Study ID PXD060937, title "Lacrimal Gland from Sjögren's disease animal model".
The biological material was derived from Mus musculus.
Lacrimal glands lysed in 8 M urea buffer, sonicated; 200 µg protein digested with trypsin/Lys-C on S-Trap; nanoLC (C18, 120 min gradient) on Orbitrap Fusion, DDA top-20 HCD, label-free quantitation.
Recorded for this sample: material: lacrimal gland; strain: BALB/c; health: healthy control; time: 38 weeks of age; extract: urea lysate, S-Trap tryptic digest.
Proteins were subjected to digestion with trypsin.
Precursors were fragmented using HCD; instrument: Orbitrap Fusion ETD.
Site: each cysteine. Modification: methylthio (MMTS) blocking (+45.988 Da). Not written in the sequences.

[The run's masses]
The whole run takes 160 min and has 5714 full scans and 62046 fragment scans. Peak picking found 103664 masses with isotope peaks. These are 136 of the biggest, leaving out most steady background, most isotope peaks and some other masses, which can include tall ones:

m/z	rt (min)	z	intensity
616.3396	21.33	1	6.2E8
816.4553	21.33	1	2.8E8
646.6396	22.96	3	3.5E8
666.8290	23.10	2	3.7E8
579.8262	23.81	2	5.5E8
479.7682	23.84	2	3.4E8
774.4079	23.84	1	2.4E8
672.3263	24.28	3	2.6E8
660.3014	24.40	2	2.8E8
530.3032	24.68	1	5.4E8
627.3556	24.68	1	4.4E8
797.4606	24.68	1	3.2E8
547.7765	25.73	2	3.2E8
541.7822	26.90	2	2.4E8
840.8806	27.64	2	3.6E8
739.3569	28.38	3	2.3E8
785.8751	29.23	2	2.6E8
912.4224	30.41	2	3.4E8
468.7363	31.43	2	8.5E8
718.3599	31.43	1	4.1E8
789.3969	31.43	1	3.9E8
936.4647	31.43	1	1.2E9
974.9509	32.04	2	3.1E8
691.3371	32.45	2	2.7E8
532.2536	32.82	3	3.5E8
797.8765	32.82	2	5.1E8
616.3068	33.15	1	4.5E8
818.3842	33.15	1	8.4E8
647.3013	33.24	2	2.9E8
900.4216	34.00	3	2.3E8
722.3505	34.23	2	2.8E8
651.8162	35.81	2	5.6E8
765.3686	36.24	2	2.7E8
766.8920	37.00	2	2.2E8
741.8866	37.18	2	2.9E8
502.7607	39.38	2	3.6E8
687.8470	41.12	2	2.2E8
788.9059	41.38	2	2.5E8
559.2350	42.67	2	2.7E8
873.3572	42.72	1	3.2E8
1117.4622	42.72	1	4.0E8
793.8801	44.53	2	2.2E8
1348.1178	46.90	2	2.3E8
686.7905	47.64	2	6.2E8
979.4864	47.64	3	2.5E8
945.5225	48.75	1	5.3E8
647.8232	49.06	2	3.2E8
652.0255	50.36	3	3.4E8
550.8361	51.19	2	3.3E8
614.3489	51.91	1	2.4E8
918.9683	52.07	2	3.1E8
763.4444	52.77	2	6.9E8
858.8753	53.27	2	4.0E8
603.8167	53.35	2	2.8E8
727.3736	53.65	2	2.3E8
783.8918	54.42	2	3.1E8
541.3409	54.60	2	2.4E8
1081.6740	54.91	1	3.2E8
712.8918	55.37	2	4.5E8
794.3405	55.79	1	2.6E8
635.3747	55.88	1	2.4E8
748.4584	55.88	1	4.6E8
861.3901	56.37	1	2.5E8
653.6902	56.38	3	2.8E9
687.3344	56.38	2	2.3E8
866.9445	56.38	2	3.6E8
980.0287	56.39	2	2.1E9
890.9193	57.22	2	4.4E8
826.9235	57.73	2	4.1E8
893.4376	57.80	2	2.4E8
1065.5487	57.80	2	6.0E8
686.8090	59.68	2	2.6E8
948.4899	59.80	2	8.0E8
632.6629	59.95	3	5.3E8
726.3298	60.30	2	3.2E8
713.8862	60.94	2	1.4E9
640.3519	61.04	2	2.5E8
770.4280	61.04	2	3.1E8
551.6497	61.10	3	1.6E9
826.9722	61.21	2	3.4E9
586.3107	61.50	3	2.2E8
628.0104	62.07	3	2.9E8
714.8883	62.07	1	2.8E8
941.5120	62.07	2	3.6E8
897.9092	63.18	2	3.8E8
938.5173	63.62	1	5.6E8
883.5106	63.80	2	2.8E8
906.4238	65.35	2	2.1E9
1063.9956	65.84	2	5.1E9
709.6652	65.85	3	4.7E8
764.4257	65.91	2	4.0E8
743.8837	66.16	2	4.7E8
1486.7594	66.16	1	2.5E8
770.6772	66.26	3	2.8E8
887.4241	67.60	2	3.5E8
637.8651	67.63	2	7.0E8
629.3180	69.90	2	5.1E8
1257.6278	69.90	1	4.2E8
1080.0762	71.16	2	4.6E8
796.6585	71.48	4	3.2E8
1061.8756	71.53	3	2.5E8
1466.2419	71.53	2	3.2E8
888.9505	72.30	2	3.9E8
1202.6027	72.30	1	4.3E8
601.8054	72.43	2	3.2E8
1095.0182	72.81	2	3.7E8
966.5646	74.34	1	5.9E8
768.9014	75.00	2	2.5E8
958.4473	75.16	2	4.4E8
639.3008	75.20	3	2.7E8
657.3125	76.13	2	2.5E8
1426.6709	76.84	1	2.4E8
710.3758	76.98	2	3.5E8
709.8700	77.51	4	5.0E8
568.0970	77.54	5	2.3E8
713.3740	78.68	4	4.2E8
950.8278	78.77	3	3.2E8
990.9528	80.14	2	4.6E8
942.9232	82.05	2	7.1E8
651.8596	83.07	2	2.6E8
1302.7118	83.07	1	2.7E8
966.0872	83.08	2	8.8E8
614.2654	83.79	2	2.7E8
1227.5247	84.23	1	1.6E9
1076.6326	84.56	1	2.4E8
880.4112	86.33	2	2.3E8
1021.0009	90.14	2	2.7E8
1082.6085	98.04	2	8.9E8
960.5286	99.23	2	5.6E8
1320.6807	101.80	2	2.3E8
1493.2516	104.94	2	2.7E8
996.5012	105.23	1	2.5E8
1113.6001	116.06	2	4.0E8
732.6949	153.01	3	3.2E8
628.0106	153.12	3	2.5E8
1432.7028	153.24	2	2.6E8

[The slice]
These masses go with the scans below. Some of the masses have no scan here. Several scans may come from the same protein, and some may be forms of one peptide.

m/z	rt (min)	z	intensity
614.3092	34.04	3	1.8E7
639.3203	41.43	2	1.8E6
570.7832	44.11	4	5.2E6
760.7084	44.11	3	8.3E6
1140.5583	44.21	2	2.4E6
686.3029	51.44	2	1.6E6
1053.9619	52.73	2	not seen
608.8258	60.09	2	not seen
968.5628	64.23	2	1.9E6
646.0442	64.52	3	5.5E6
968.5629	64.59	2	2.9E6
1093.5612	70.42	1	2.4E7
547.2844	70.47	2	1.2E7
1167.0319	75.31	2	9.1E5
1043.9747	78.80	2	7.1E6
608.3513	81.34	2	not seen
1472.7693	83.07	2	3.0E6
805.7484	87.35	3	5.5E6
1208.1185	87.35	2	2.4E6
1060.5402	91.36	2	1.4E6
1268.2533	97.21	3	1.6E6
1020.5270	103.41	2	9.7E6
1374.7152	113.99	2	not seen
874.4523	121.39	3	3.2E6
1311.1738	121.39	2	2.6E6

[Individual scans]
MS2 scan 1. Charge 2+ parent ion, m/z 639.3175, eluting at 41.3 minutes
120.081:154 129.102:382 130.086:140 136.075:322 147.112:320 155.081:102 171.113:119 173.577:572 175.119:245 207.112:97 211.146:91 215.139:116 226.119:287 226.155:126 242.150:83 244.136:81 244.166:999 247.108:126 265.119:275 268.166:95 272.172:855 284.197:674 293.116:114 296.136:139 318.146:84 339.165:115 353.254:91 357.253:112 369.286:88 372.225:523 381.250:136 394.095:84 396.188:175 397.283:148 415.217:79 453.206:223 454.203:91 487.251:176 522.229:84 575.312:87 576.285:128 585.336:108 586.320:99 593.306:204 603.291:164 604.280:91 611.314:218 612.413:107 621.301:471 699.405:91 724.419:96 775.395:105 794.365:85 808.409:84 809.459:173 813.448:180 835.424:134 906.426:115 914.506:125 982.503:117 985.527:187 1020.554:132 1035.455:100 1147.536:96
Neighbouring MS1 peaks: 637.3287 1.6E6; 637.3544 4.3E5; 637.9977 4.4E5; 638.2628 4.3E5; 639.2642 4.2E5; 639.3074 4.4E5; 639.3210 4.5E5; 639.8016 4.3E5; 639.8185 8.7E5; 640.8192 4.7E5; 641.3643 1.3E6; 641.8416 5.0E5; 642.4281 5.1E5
Peaks accounted for: y3 372.225, y1-H2O 129.102, Y immonium 136.075, y1 147.112, a2 265.119, y9 985.527, y7 813.448, y4 487.251, y1-NH3 130.086, y8 914.506, b8 906.426, b2 293.116, y5 586.320, y6 699.405
Sequences that fit: {"EYATNLVDPQK": "90%"}
From: Large neutral amino acids transporter small subunit 3 (Slc43a1, Q8BSM7)

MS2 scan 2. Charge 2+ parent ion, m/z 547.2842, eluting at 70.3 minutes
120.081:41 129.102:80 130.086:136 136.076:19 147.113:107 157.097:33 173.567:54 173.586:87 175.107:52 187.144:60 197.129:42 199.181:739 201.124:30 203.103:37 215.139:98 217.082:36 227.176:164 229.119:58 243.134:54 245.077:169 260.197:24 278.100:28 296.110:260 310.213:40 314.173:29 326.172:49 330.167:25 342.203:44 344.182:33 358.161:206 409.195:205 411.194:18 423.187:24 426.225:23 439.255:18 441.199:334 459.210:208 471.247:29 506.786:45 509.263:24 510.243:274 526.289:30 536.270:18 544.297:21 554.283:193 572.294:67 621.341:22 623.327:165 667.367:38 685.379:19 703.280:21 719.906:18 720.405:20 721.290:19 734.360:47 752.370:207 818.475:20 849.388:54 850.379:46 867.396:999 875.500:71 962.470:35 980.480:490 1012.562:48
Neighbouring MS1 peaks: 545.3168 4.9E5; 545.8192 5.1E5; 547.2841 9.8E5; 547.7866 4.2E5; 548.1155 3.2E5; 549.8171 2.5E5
Peaks accounted for: y7 867.396, a2 199.181, y8 980.480, y4 510.243, y2 296.110, int DELT 459.210, y6 752.370, int LDE 358.161, y3 409.195, int DE 245.077, y5 623.327, b2 227.176, y1-NH3 130.086, y1 147.113, int LT 215.139, y1-H2O 129.102, int LT-CO 187.144, int LD 229.119, int EL 243.134, y7-H2O 849.388, int ELT-H2O 326.172, y6-H2O 734.360, b3 342.203, int LT-H2O 197.129, b6-H2O 667.367, int DE-CO 217.082, y8-H2O 962.470, int ELT 344.182, int LD-CO 201.124, b4 471.247, y2-H2O 278.100, b6 685.379
Sequences that fit: {"ILDELTLCK": "99%"}
From: Keratin, type I cuticular Ha3-II (Krt33b, Q61897) (or a close relative), a common contaminant

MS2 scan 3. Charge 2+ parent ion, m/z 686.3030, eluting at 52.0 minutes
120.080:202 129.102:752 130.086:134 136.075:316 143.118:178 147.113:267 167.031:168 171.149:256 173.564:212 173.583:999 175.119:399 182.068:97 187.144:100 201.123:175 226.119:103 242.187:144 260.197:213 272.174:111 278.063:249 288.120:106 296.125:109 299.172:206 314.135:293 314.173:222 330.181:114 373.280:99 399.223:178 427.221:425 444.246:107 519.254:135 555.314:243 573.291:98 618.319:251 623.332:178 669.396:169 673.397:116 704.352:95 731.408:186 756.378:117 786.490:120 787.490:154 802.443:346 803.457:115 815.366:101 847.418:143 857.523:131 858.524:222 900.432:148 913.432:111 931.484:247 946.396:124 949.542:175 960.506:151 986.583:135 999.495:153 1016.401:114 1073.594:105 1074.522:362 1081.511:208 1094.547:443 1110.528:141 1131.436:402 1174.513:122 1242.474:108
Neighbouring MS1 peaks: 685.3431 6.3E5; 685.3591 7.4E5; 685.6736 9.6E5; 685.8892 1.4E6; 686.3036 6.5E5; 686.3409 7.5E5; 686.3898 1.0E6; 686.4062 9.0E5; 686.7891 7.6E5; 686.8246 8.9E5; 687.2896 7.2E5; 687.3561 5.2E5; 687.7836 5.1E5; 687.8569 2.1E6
Peaks accounted for: y9 1094.547, y1 175.119, y7 802.443, Y immonium 136.075, y5 618.319, b2 278.063, y8 931.484, y6 731.408, y4 519.254
Sequences that fit: {"CQYEALVETNR": "99%"}
From: Keratin, type I cuticular Ha3-II (Krt33b, Q61897) (or a close relative), a common contaminant

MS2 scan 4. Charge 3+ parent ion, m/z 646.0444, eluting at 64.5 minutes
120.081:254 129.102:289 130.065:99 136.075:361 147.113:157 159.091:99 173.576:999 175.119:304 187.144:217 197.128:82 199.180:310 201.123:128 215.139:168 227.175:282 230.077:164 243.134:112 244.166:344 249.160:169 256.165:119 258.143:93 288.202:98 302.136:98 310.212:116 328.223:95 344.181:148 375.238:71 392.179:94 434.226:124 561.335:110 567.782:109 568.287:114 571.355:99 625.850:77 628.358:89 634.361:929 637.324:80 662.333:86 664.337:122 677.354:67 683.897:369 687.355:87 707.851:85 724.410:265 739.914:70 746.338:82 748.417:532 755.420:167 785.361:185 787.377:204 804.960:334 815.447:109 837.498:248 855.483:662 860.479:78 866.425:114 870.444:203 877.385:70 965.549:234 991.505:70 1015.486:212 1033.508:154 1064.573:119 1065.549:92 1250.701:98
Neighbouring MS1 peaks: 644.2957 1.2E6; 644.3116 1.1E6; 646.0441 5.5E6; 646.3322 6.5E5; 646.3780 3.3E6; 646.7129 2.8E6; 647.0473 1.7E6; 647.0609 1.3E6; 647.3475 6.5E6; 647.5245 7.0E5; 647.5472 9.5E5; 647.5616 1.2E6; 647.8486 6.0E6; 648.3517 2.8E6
Peaks accounted for: y12++ 634.361, y16++ 855.483, y14++ 748.417, y13++ 683.897, y15++ 804.960, a2 199.180, y1 175.119, b2 227.175, int TLE 344.181, b3-H2O 310.212, y5 571.355, y2 288.202, y12-NH3 1250.701, b3 328.223, y12-NH3++ 625.850
Sequences that fit: {"LLTLEVPGVAESRPSVLR": "90%"}
From: Putative helicase MOV-10 (Mov10, P23249)

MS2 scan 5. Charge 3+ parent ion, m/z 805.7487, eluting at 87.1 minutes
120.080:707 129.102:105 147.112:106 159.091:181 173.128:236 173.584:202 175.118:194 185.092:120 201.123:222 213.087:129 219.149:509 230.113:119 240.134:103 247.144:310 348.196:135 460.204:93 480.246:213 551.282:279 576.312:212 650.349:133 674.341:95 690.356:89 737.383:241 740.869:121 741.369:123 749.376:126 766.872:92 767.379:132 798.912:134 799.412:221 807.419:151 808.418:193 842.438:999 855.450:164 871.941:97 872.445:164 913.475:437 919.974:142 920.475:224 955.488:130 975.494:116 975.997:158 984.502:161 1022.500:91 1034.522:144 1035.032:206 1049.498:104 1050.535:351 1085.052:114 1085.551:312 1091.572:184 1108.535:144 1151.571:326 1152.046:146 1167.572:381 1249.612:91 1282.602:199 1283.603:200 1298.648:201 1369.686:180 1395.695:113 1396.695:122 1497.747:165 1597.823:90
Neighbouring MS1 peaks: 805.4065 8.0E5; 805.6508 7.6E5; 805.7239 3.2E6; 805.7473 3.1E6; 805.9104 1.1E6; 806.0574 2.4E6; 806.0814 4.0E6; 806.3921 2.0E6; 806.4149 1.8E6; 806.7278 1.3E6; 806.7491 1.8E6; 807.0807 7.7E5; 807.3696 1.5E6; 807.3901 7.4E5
Peaks accounted for: y8 842.438, F immonium 120.080, a2 219.149, y9 913.475, y10 1050.535, y11 1151.571, b2 247.144, y17++ 13C 920.475, y15++ 13C 799.412, y19++ 13C 1035.032, y12 1298.648, y1 175.118, y13 1369.686, y14 1497.747, y16++ 855.450, y18-NH3++ 13C 975.997, y19++ 1034.522, y17++ 919.974, b3 348.196, y15++ 798.912, y14++ 749.376, y14-NH3++ 13C 741.369, y14-NH3++ 740.869, int TQ 230.113, y18-NH3++ 975.494, y20++ 1085.052, int APA 240.134, y6 674.341, int TTQE 460.204
Sequences that fit: {"VFTTQELVQAFTHAPAALEADR": "99%"}
From: Activator of 90 kDa heat shock protein ATPase homolog 1 (Ahsa1, Q8BK64)

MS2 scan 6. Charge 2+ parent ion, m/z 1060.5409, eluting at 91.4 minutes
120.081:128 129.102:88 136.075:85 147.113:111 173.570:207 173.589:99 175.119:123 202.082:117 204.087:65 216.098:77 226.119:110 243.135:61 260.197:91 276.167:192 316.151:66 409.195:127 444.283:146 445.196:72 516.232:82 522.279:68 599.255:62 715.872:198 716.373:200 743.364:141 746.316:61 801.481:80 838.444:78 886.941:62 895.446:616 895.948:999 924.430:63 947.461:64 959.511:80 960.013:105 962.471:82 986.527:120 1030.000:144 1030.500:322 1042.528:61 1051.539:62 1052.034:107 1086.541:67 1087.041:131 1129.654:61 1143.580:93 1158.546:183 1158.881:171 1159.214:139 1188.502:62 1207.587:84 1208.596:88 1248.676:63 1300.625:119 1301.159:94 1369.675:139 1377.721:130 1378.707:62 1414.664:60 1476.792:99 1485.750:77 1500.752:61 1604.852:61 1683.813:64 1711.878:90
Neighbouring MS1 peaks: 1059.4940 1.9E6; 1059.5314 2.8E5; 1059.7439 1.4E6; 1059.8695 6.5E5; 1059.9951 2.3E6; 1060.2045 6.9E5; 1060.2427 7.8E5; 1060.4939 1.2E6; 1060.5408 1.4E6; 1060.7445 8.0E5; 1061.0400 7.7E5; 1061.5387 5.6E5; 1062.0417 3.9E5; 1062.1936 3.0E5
Peaks accounted for: b7 743.364, y11 1377.721, y3 409.195, y1 147.113, p-NH3++ 1052.034, y16++ 13C 960.013, y12 1476.792, y2 260.197, b15 1711.878, y1-H2O 129.102, b5 516.232, y16++ 959.511, y14++ 838.444, b4 445.196, y4 522.279, b3 316.151, y10 1248.676, p-H2O++ 1051.539, y13 1604.852
Sequences that fit: {"SDLEAQVESLRQELLCLK": "99%"}
From: Keratin, type I cuticular Ha3-II (Krt33b, Q61897) (or a close relative), a common contaminant

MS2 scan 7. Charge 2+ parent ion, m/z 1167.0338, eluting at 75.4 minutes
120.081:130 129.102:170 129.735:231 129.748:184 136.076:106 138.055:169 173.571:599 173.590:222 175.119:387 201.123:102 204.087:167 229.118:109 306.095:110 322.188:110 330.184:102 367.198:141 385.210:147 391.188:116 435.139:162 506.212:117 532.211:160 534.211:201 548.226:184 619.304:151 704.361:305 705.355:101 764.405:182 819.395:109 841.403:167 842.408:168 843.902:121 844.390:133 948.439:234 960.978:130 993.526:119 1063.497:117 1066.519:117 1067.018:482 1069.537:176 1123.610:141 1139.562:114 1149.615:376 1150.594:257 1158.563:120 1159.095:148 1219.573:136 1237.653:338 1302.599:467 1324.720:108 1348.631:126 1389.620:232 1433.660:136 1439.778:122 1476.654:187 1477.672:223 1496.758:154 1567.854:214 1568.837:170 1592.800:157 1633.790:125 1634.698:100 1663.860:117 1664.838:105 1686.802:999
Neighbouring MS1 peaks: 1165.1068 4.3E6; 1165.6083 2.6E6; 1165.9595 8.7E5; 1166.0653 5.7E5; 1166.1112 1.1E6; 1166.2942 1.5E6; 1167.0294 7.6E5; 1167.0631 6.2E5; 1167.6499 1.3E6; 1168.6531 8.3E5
Peaks accounted for: y16 1686.802, y12 1302.599, y1 175.119, y6 704.361, y8 948.439, y13 1389.620, y14 1476.654, b5 548.226, int CGVE 435.139, int GVEV 385.210, y16++ 843.902, int CGV 306.095, y7 819.395
Sequences that fit: {"LCGVEVPLSSPAADEDAETEVR": "90%"}
From: Sphingosine-1-phosphate phosphatase 1 (Sgpp1, Q9JI99)

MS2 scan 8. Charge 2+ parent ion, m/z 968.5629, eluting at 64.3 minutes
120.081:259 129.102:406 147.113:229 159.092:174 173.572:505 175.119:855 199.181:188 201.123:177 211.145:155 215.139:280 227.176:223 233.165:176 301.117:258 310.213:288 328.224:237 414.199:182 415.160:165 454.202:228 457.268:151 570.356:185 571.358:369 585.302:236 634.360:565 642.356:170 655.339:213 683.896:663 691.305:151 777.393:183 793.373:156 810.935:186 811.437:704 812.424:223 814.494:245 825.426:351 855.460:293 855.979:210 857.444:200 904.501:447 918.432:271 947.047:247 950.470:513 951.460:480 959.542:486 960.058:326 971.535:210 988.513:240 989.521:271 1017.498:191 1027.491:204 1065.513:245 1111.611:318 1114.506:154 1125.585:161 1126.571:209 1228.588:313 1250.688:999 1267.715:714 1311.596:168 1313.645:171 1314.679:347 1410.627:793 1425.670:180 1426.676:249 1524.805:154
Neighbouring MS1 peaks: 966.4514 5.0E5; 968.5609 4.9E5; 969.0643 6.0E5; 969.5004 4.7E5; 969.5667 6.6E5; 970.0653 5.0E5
The same neutral mass as scan 4, at another charge and at about the same time. Recurring here: that scan's b2, b3, y1, y5, y12++ and y13++.
Peaks accounted for: y12-NH3 1250.688, y1 175.119, y12 1267.715, y13++ 683.896, y12++ 634.360, y5 571.358, p-NH3++ 960.058, b3-H2O 310.213, y7 814.494, b3 328.224, b2 227.176, a2 199.181, b5 570.356, int LTLE 457.268
Sequences that fit: {"LLTLEVPGVAESRPSVLR": "90%"}
From: Putative helicase MOV-10 (Mov10, P23249)

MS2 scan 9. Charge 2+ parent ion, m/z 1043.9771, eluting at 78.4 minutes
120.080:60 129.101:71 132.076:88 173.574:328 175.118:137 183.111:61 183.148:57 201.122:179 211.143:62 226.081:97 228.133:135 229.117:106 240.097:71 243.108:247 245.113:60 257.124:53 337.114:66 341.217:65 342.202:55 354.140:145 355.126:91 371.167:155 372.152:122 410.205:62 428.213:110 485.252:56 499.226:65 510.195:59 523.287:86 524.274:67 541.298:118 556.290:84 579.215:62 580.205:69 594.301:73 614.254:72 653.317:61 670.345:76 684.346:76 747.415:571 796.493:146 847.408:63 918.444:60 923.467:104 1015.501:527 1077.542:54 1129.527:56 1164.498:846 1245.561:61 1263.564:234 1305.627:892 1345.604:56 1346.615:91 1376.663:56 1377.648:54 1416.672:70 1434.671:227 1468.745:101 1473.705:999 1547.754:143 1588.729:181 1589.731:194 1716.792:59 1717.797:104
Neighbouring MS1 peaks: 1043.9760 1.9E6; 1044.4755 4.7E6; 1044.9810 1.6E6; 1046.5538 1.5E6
Peaks accounted for: y12 1473.705, y9 1164.498, y8 1015.501, b2 243.108, y10 1263.564, y13 13C 1589.731, y13 1588.729, b3 371.167, b3-NH3 354.140, y1 175.118, int QQD 372.152, b8 923.467, y14 13C 1717.797, b2-NH3 226.081, y4 556.290, y5 684.346, b5 614.254, b4 499.226, y6 847.408, int PL 211.143, y7 918.444, F immonium 120.080, y14 1716.792, int PL-CO 183.148, y3 485.252, y11 1376.663, int QQ 257.124
Sequences that fit: {"NQQQDPLVCPAYQAYFR": "99%"}
From: Keratin, type I cuticular Ha3-II (Krt33b, Q61897) (or a close relative), a common contaminant

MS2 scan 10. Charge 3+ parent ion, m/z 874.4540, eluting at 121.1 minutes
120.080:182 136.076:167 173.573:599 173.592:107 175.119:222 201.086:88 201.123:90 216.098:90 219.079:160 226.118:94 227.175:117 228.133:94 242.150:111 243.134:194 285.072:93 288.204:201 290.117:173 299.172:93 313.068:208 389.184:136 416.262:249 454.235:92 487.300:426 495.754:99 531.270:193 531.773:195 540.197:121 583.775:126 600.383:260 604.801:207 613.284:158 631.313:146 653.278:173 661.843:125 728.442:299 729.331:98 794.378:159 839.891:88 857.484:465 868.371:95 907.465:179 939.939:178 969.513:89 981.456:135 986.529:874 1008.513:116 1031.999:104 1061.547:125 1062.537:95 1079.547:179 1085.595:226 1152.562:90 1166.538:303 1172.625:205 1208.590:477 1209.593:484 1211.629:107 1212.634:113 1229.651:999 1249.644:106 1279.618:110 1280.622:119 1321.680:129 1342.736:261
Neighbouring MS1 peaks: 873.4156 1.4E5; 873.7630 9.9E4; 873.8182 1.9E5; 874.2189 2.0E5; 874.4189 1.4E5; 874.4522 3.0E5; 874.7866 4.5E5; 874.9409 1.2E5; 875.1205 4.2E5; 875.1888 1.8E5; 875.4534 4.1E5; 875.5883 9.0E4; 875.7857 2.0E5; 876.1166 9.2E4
Peaks accounted for: y11 1229.651, y8 986.529, y7 857.484, y4 487.300, b10 1166.538, y6 728.442, y12 1342.736, y5 600.383, y3 416.262, y9 1085.595, y1 175.119, b2 313.068, y10 1172.625, y2 288.204, b5 653.278, Y immonium 136.076, b8 981.456, b4 540.197, b11 13C 1280.622, int LI 227.175, y11-NH3 1212.634, int QL 242.150, b11 1279.618, b7 868.371, int VQ 228.133, a2 285.072, int IQG 299.172, int LS 201.123, int SQ 216.098
Sequences that fit: {"YCVQLSQIQGLIGSVEEQLAQLR": "99%"}
From: Keratin, type I cytoskeletal 17 (Krt17, Q9QWL7) (or a close relative), a common contaminant

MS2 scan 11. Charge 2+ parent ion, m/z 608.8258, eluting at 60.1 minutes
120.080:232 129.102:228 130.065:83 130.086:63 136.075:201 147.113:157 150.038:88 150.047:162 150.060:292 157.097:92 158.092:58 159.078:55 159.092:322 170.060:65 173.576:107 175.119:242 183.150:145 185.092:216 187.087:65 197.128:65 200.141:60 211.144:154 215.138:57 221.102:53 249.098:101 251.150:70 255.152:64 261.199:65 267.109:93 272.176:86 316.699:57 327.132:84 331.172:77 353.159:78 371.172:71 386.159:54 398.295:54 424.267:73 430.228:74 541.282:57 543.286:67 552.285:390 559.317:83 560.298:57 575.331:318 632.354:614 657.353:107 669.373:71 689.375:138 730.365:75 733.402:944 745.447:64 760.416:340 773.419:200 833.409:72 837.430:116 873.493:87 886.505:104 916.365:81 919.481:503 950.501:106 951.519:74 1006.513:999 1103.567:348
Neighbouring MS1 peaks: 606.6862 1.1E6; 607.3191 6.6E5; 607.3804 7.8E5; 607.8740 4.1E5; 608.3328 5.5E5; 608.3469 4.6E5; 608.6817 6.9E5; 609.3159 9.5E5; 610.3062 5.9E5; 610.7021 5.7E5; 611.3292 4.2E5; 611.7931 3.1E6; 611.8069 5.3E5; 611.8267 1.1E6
Peaks accounted for: y9 1006.513, y7 733.402, y6 632.354, y8 919.481, y10++ 552.285, y10 1103.567, W immonium 159.092, y5 575.331, y1 175.119, F immonium 120.080, int PS 185.092, b2 211.144, a2 183.150, int PS-CO 157.097, int PSW-H2O 353.159, int PSW 371.172, y10-H2O++ 543.286, y1-NH3 158.092, int TG 159.078
Sequences that fit: {"IPSWTGPGFVR": "99%"}
From: Laminin subunit beta-1 (Lamb1, P02469)

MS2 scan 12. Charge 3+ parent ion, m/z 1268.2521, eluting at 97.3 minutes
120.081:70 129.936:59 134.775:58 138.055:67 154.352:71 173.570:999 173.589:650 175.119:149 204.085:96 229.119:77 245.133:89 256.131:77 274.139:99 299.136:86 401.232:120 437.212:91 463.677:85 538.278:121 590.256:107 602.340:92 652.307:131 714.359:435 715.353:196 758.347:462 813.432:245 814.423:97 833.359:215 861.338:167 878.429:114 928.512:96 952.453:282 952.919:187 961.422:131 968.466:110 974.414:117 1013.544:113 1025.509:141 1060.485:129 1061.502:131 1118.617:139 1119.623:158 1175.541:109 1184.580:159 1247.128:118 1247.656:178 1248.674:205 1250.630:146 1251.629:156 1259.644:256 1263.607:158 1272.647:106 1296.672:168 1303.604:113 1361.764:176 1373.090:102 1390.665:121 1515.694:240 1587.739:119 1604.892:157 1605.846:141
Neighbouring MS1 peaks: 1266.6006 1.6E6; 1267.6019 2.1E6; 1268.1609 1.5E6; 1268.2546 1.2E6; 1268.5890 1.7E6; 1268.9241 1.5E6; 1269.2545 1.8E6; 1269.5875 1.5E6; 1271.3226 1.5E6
Peaks accounted for: y13++ 758.347, b6 714.359, b7 813.432, y13 1515.694, y7 833.359, b12 1296.672, y1 175.119, b9 1025.509, y11++ 652.307, y8 961.422, y9 1060.485, b3 401.232, y11 1303.604, y5 590.256, b2 245.133
Sequences that fit: {"IMRPTDVPDTGLLCDLLWSDPDKDVQGWGENDR": "90%"}
From: Serine/threonine-protein phosphatase PP1-beta catalytic subunit (Ppp1cb, P62141)

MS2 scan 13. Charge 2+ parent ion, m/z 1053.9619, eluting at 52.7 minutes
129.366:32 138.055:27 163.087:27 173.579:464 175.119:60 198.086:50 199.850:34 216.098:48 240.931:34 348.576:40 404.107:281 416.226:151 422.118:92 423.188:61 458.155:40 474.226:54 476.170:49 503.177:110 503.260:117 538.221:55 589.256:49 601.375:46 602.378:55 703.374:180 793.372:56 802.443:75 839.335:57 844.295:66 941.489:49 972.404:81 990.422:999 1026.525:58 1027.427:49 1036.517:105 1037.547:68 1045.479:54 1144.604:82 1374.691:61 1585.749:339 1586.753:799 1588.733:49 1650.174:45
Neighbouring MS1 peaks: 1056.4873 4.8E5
Peaks accounted for: y15 13C 1586.753, y15 1585.749, b4-H2O 404.107, y7 703.374, y4 416.226, y5 503.260, b5-H2O 503.177, b4 422.118, y8 802.443, y1 175.119, y15++ 793.372
Sequences that fit: {"CGNTVPDDDNQVVSLSPGSR with an M+1 precursor": "85%", "another sequence or form": "15%"}
From: Laminin subunit beta-1 (Lamb1, P02469)

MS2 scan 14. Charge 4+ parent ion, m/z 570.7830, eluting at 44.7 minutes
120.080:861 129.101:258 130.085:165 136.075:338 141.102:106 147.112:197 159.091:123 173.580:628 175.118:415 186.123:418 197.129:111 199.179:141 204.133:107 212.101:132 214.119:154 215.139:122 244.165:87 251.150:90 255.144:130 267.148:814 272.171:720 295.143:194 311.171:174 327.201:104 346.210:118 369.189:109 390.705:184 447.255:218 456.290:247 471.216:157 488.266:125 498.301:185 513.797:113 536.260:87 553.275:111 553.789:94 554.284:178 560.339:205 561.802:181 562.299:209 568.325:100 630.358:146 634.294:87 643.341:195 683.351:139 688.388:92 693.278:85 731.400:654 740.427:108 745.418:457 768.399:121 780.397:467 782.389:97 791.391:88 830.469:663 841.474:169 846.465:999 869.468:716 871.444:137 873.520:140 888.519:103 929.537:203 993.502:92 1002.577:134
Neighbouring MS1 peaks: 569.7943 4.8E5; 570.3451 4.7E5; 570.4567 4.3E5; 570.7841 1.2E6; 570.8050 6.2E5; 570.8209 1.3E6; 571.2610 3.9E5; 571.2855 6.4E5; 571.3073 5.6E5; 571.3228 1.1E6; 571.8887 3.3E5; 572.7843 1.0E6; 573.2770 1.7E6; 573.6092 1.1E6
Peaks accounted for: y7 780.397, a2 186.123, Y immonium 136.075, y1-H2O 129.101, y1 147.112, y7++ 390.705, y1-NH3 130.085, b2 214.119, y6 683.351, W immonium 159.091, b3 327.201, y5 568.325, y9++ 536.260
Sequences that fit: {"NVIIWGNHSSTQYPDVNHAK": "90%"}
From: Malate dehydrogenase, cytoplasmic (Mdh1, P14152)
Likely also present: IRIDELEPR (2+), giving y1 175.118, y2 272.171, b4 498.301, y5 643.341, b6 740.427, b7 869.468, y7 871.444

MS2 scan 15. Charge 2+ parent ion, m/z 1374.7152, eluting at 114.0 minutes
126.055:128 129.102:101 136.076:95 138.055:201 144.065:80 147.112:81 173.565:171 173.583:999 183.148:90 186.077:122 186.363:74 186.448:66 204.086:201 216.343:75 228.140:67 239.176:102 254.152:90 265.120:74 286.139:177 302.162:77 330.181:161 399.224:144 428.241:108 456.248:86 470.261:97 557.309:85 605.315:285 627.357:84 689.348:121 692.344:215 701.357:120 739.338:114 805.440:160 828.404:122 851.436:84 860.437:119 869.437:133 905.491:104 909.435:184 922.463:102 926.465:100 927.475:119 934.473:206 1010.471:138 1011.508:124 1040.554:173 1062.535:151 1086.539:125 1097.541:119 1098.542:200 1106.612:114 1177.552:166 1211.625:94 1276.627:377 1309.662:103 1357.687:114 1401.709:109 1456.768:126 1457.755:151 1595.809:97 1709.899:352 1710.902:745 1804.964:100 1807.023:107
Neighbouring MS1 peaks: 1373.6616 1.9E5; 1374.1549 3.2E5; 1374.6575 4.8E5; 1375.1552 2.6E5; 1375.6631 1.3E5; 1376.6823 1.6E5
Peaks accounted for: y15 1709.899, y5 605.315, y6 692.344, y8 934.473, b10-NH3 909.435, b3 286.139, y7 805.440, int N(deam)GLL 399.224, b9 869.437, y12 1456.768, y9 1097.541, y1-H2O 129.102, y16-H2O 1804.964, b10 926.465, y14-NH3 1595.809, Y immonium 136.076, int PGV 254.152, b5 456.248, b9-H2O 851.436, y1 147.112
Sequences that fit: {"VAN(deam)GLLGDQGLPGVFVLYELSPMMVK": "85%", "another sequence or form": "15%"}
From: Endoplasmic reticulum-Golgi intermediate compartment protein 3 (Ergic3, Q9CQE7)

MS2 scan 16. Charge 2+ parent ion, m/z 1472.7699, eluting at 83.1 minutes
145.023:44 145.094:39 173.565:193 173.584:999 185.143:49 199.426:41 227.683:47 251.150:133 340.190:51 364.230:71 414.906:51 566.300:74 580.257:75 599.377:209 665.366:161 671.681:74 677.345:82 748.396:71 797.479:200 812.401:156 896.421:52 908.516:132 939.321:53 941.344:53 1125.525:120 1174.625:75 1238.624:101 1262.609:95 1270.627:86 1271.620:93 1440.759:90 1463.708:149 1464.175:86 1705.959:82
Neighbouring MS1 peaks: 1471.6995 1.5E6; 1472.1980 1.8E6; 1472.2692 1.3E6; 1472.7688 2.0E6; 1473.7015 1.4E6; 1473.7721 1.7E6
Peaks accounted for: y5 599.377, y7 797.479, b6 665.366, b7 812.401, b2 251.150, y8-NH3 908.516, b10 1125.525, b11 1238.624, y16 1705.959, b5 566.300, b3 364.230, int PLE 340.190
Sequences that fit: {"IHISDVM(ox)PTDLPGLEDLGVQPTPLELK with an M+1 precursor": "90%"}
From: NADH dehydrogenase [ubiquinone] 1 alpha subcomplex subunit 9, mitochondrial (Ndufa9, Q9DC69)

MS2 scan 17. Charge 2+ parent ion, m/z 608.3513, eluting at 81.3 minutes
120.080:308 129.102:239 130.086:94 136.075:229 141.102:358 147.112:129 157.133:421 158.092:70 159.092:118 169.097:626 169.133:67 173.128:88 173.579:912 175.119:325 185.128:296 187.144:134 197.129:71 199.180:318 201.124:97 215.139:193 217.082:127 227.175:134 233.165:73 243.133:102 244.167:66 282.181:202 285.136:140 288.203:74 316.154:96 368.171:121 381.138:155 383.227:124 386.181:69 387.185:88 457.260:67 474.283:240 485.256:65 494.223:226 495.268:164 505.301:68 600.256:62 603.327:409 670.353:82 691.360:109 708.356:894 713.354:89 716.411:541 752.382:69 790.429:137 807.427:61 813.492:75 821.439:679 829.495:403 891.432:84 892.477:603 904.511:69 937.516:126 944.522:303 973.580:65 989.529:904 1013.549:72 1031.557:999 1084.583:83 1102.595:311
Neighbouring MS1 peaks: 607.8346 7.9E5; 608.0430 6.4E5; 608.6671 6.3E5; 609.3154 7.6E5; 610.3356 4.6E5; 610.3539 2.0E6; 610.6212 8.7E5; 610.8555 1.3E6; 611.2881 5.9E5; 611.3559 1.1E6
Peaks accounted for: y9 989.529, y6 708.356, y7 821.439, y8 892.477, y1 175.119, a2 199.180, y4 494.223, int LPA 282.181, y9++ 495.268, y3 381.138, b2 227.175, int PAIT 383.227, y1-NH3 158.092
Sequences that fit: {"LLPAITILGCR": "99%"}
From: Mannose-1-phosphate guanylyltransferase regulatory subunit alpha (Gmppa, Q922H4)
Likely also present: LASDLLEWIR (2+), giving b2 185.128, y2 288.203, b4 387.185, y3 474.283, y4 603.327, y5 716.411, y6 829.495, y7 944.522, y8 1031.557, y9 1102.595

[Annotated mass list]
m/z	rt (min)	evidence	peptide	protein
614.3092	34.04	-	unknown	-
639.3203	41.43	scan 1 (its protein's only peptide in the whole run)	EYATNLVDPQK	Slc43a1 (rests on one peptide)
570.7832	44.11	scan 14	NVIIWGNHSSTQYPDVNHAK	Mdh1
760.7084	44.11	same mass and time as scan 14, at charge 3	NVIIWGNHSSTQYPDVNHAK	Mdh1
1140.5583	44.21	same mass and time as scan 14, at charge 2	NVIIWGNHSSTQYPDVNHAK	Mdh1
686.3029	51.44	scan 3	CQYEALVETNR	Krt33b (or a close relative), a contaminant
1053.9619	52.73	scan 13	CGNTVPDDDNQVVSLSPGSR with an M+1 precursor	Lamb1
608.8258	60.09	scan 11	IPSWTGPGFVR	Lamb1
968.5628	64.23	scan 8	LLTLEVPGVAESRPSVLR	Mov10
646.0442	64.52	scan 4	LLTLEVPGVAESRPSVLR	Mov10
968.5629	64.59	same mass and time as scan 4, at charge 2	LLTLEVPGVAESRPSVLR	Mov10
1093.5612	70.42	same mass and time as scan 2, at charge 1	ILDELTLCK	Krt33b (or a close relative), a contaminant
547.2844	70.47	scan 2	ILDELTLCK	Krt33b (or a close relative), a contaminant
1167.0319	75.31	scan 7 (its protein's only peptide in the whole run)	LCGVEVPLSSPAADEDAETEVR	Sgpp1 (rests on one peptide)
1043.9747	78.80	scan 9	NQQQDPLVCPAYQAYFR	Krt33b (or a close relative), a contaminant
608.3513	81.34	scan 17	LLPAITILGCR	Gmppa
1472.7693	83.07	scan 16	IHISDVM(ox)PTDLPGLEDLGVQPTPLELK with an M+1 precursor	Ndufa9
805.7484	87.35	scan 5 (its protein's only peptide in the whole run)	VFTTQELVQAFTHAPAALEADR	Ahsa1 (rests on one peptide)
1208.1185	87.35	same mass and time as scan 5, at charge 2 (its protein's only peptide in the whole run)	VFTTQELVQAFTHAPAALEADR	Ahsa1 (rests on one peptide)
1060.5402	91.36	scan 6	SDLEAQVESLRQELLCLK	Krt33b (or a close relative), a contaminant
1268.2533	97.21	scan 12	IMRPTDVPDTGLLCDLLWSDPDKDVQGWGENDR	Ppp1cb
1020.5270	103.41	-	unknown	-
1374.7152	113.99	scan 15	VAN(deam)GLLGDQGLPGVFVLYELSPMMVK	Ergic3
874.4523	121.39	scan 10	YCVQLSQIQGLIGSVEEQLAQLR	Krt17 (or a close relative), a contaminant
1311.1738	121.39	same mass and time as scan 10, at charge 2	YCVQLSQIQGLIGSVEEQLAQLR	Krt17 (or a close relative), a contaminant

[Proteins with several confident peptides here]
- Scans 2, 3, 6 and 9: 4 peptides of Keratin, type I cuticular Ha3-II (Krt33b, Q61897), a common contaminant. These scans cover residues 92-108, 165-191 and 230-240 of its 404 residues. 3 of the peptides could also come from a close relative.
- Scans 11 and 13: 2 peptides of Laminin subunit beta-1 (Lamb1, P02469). These scans cover residues 580-590 and 643-662 of its 1786 residues.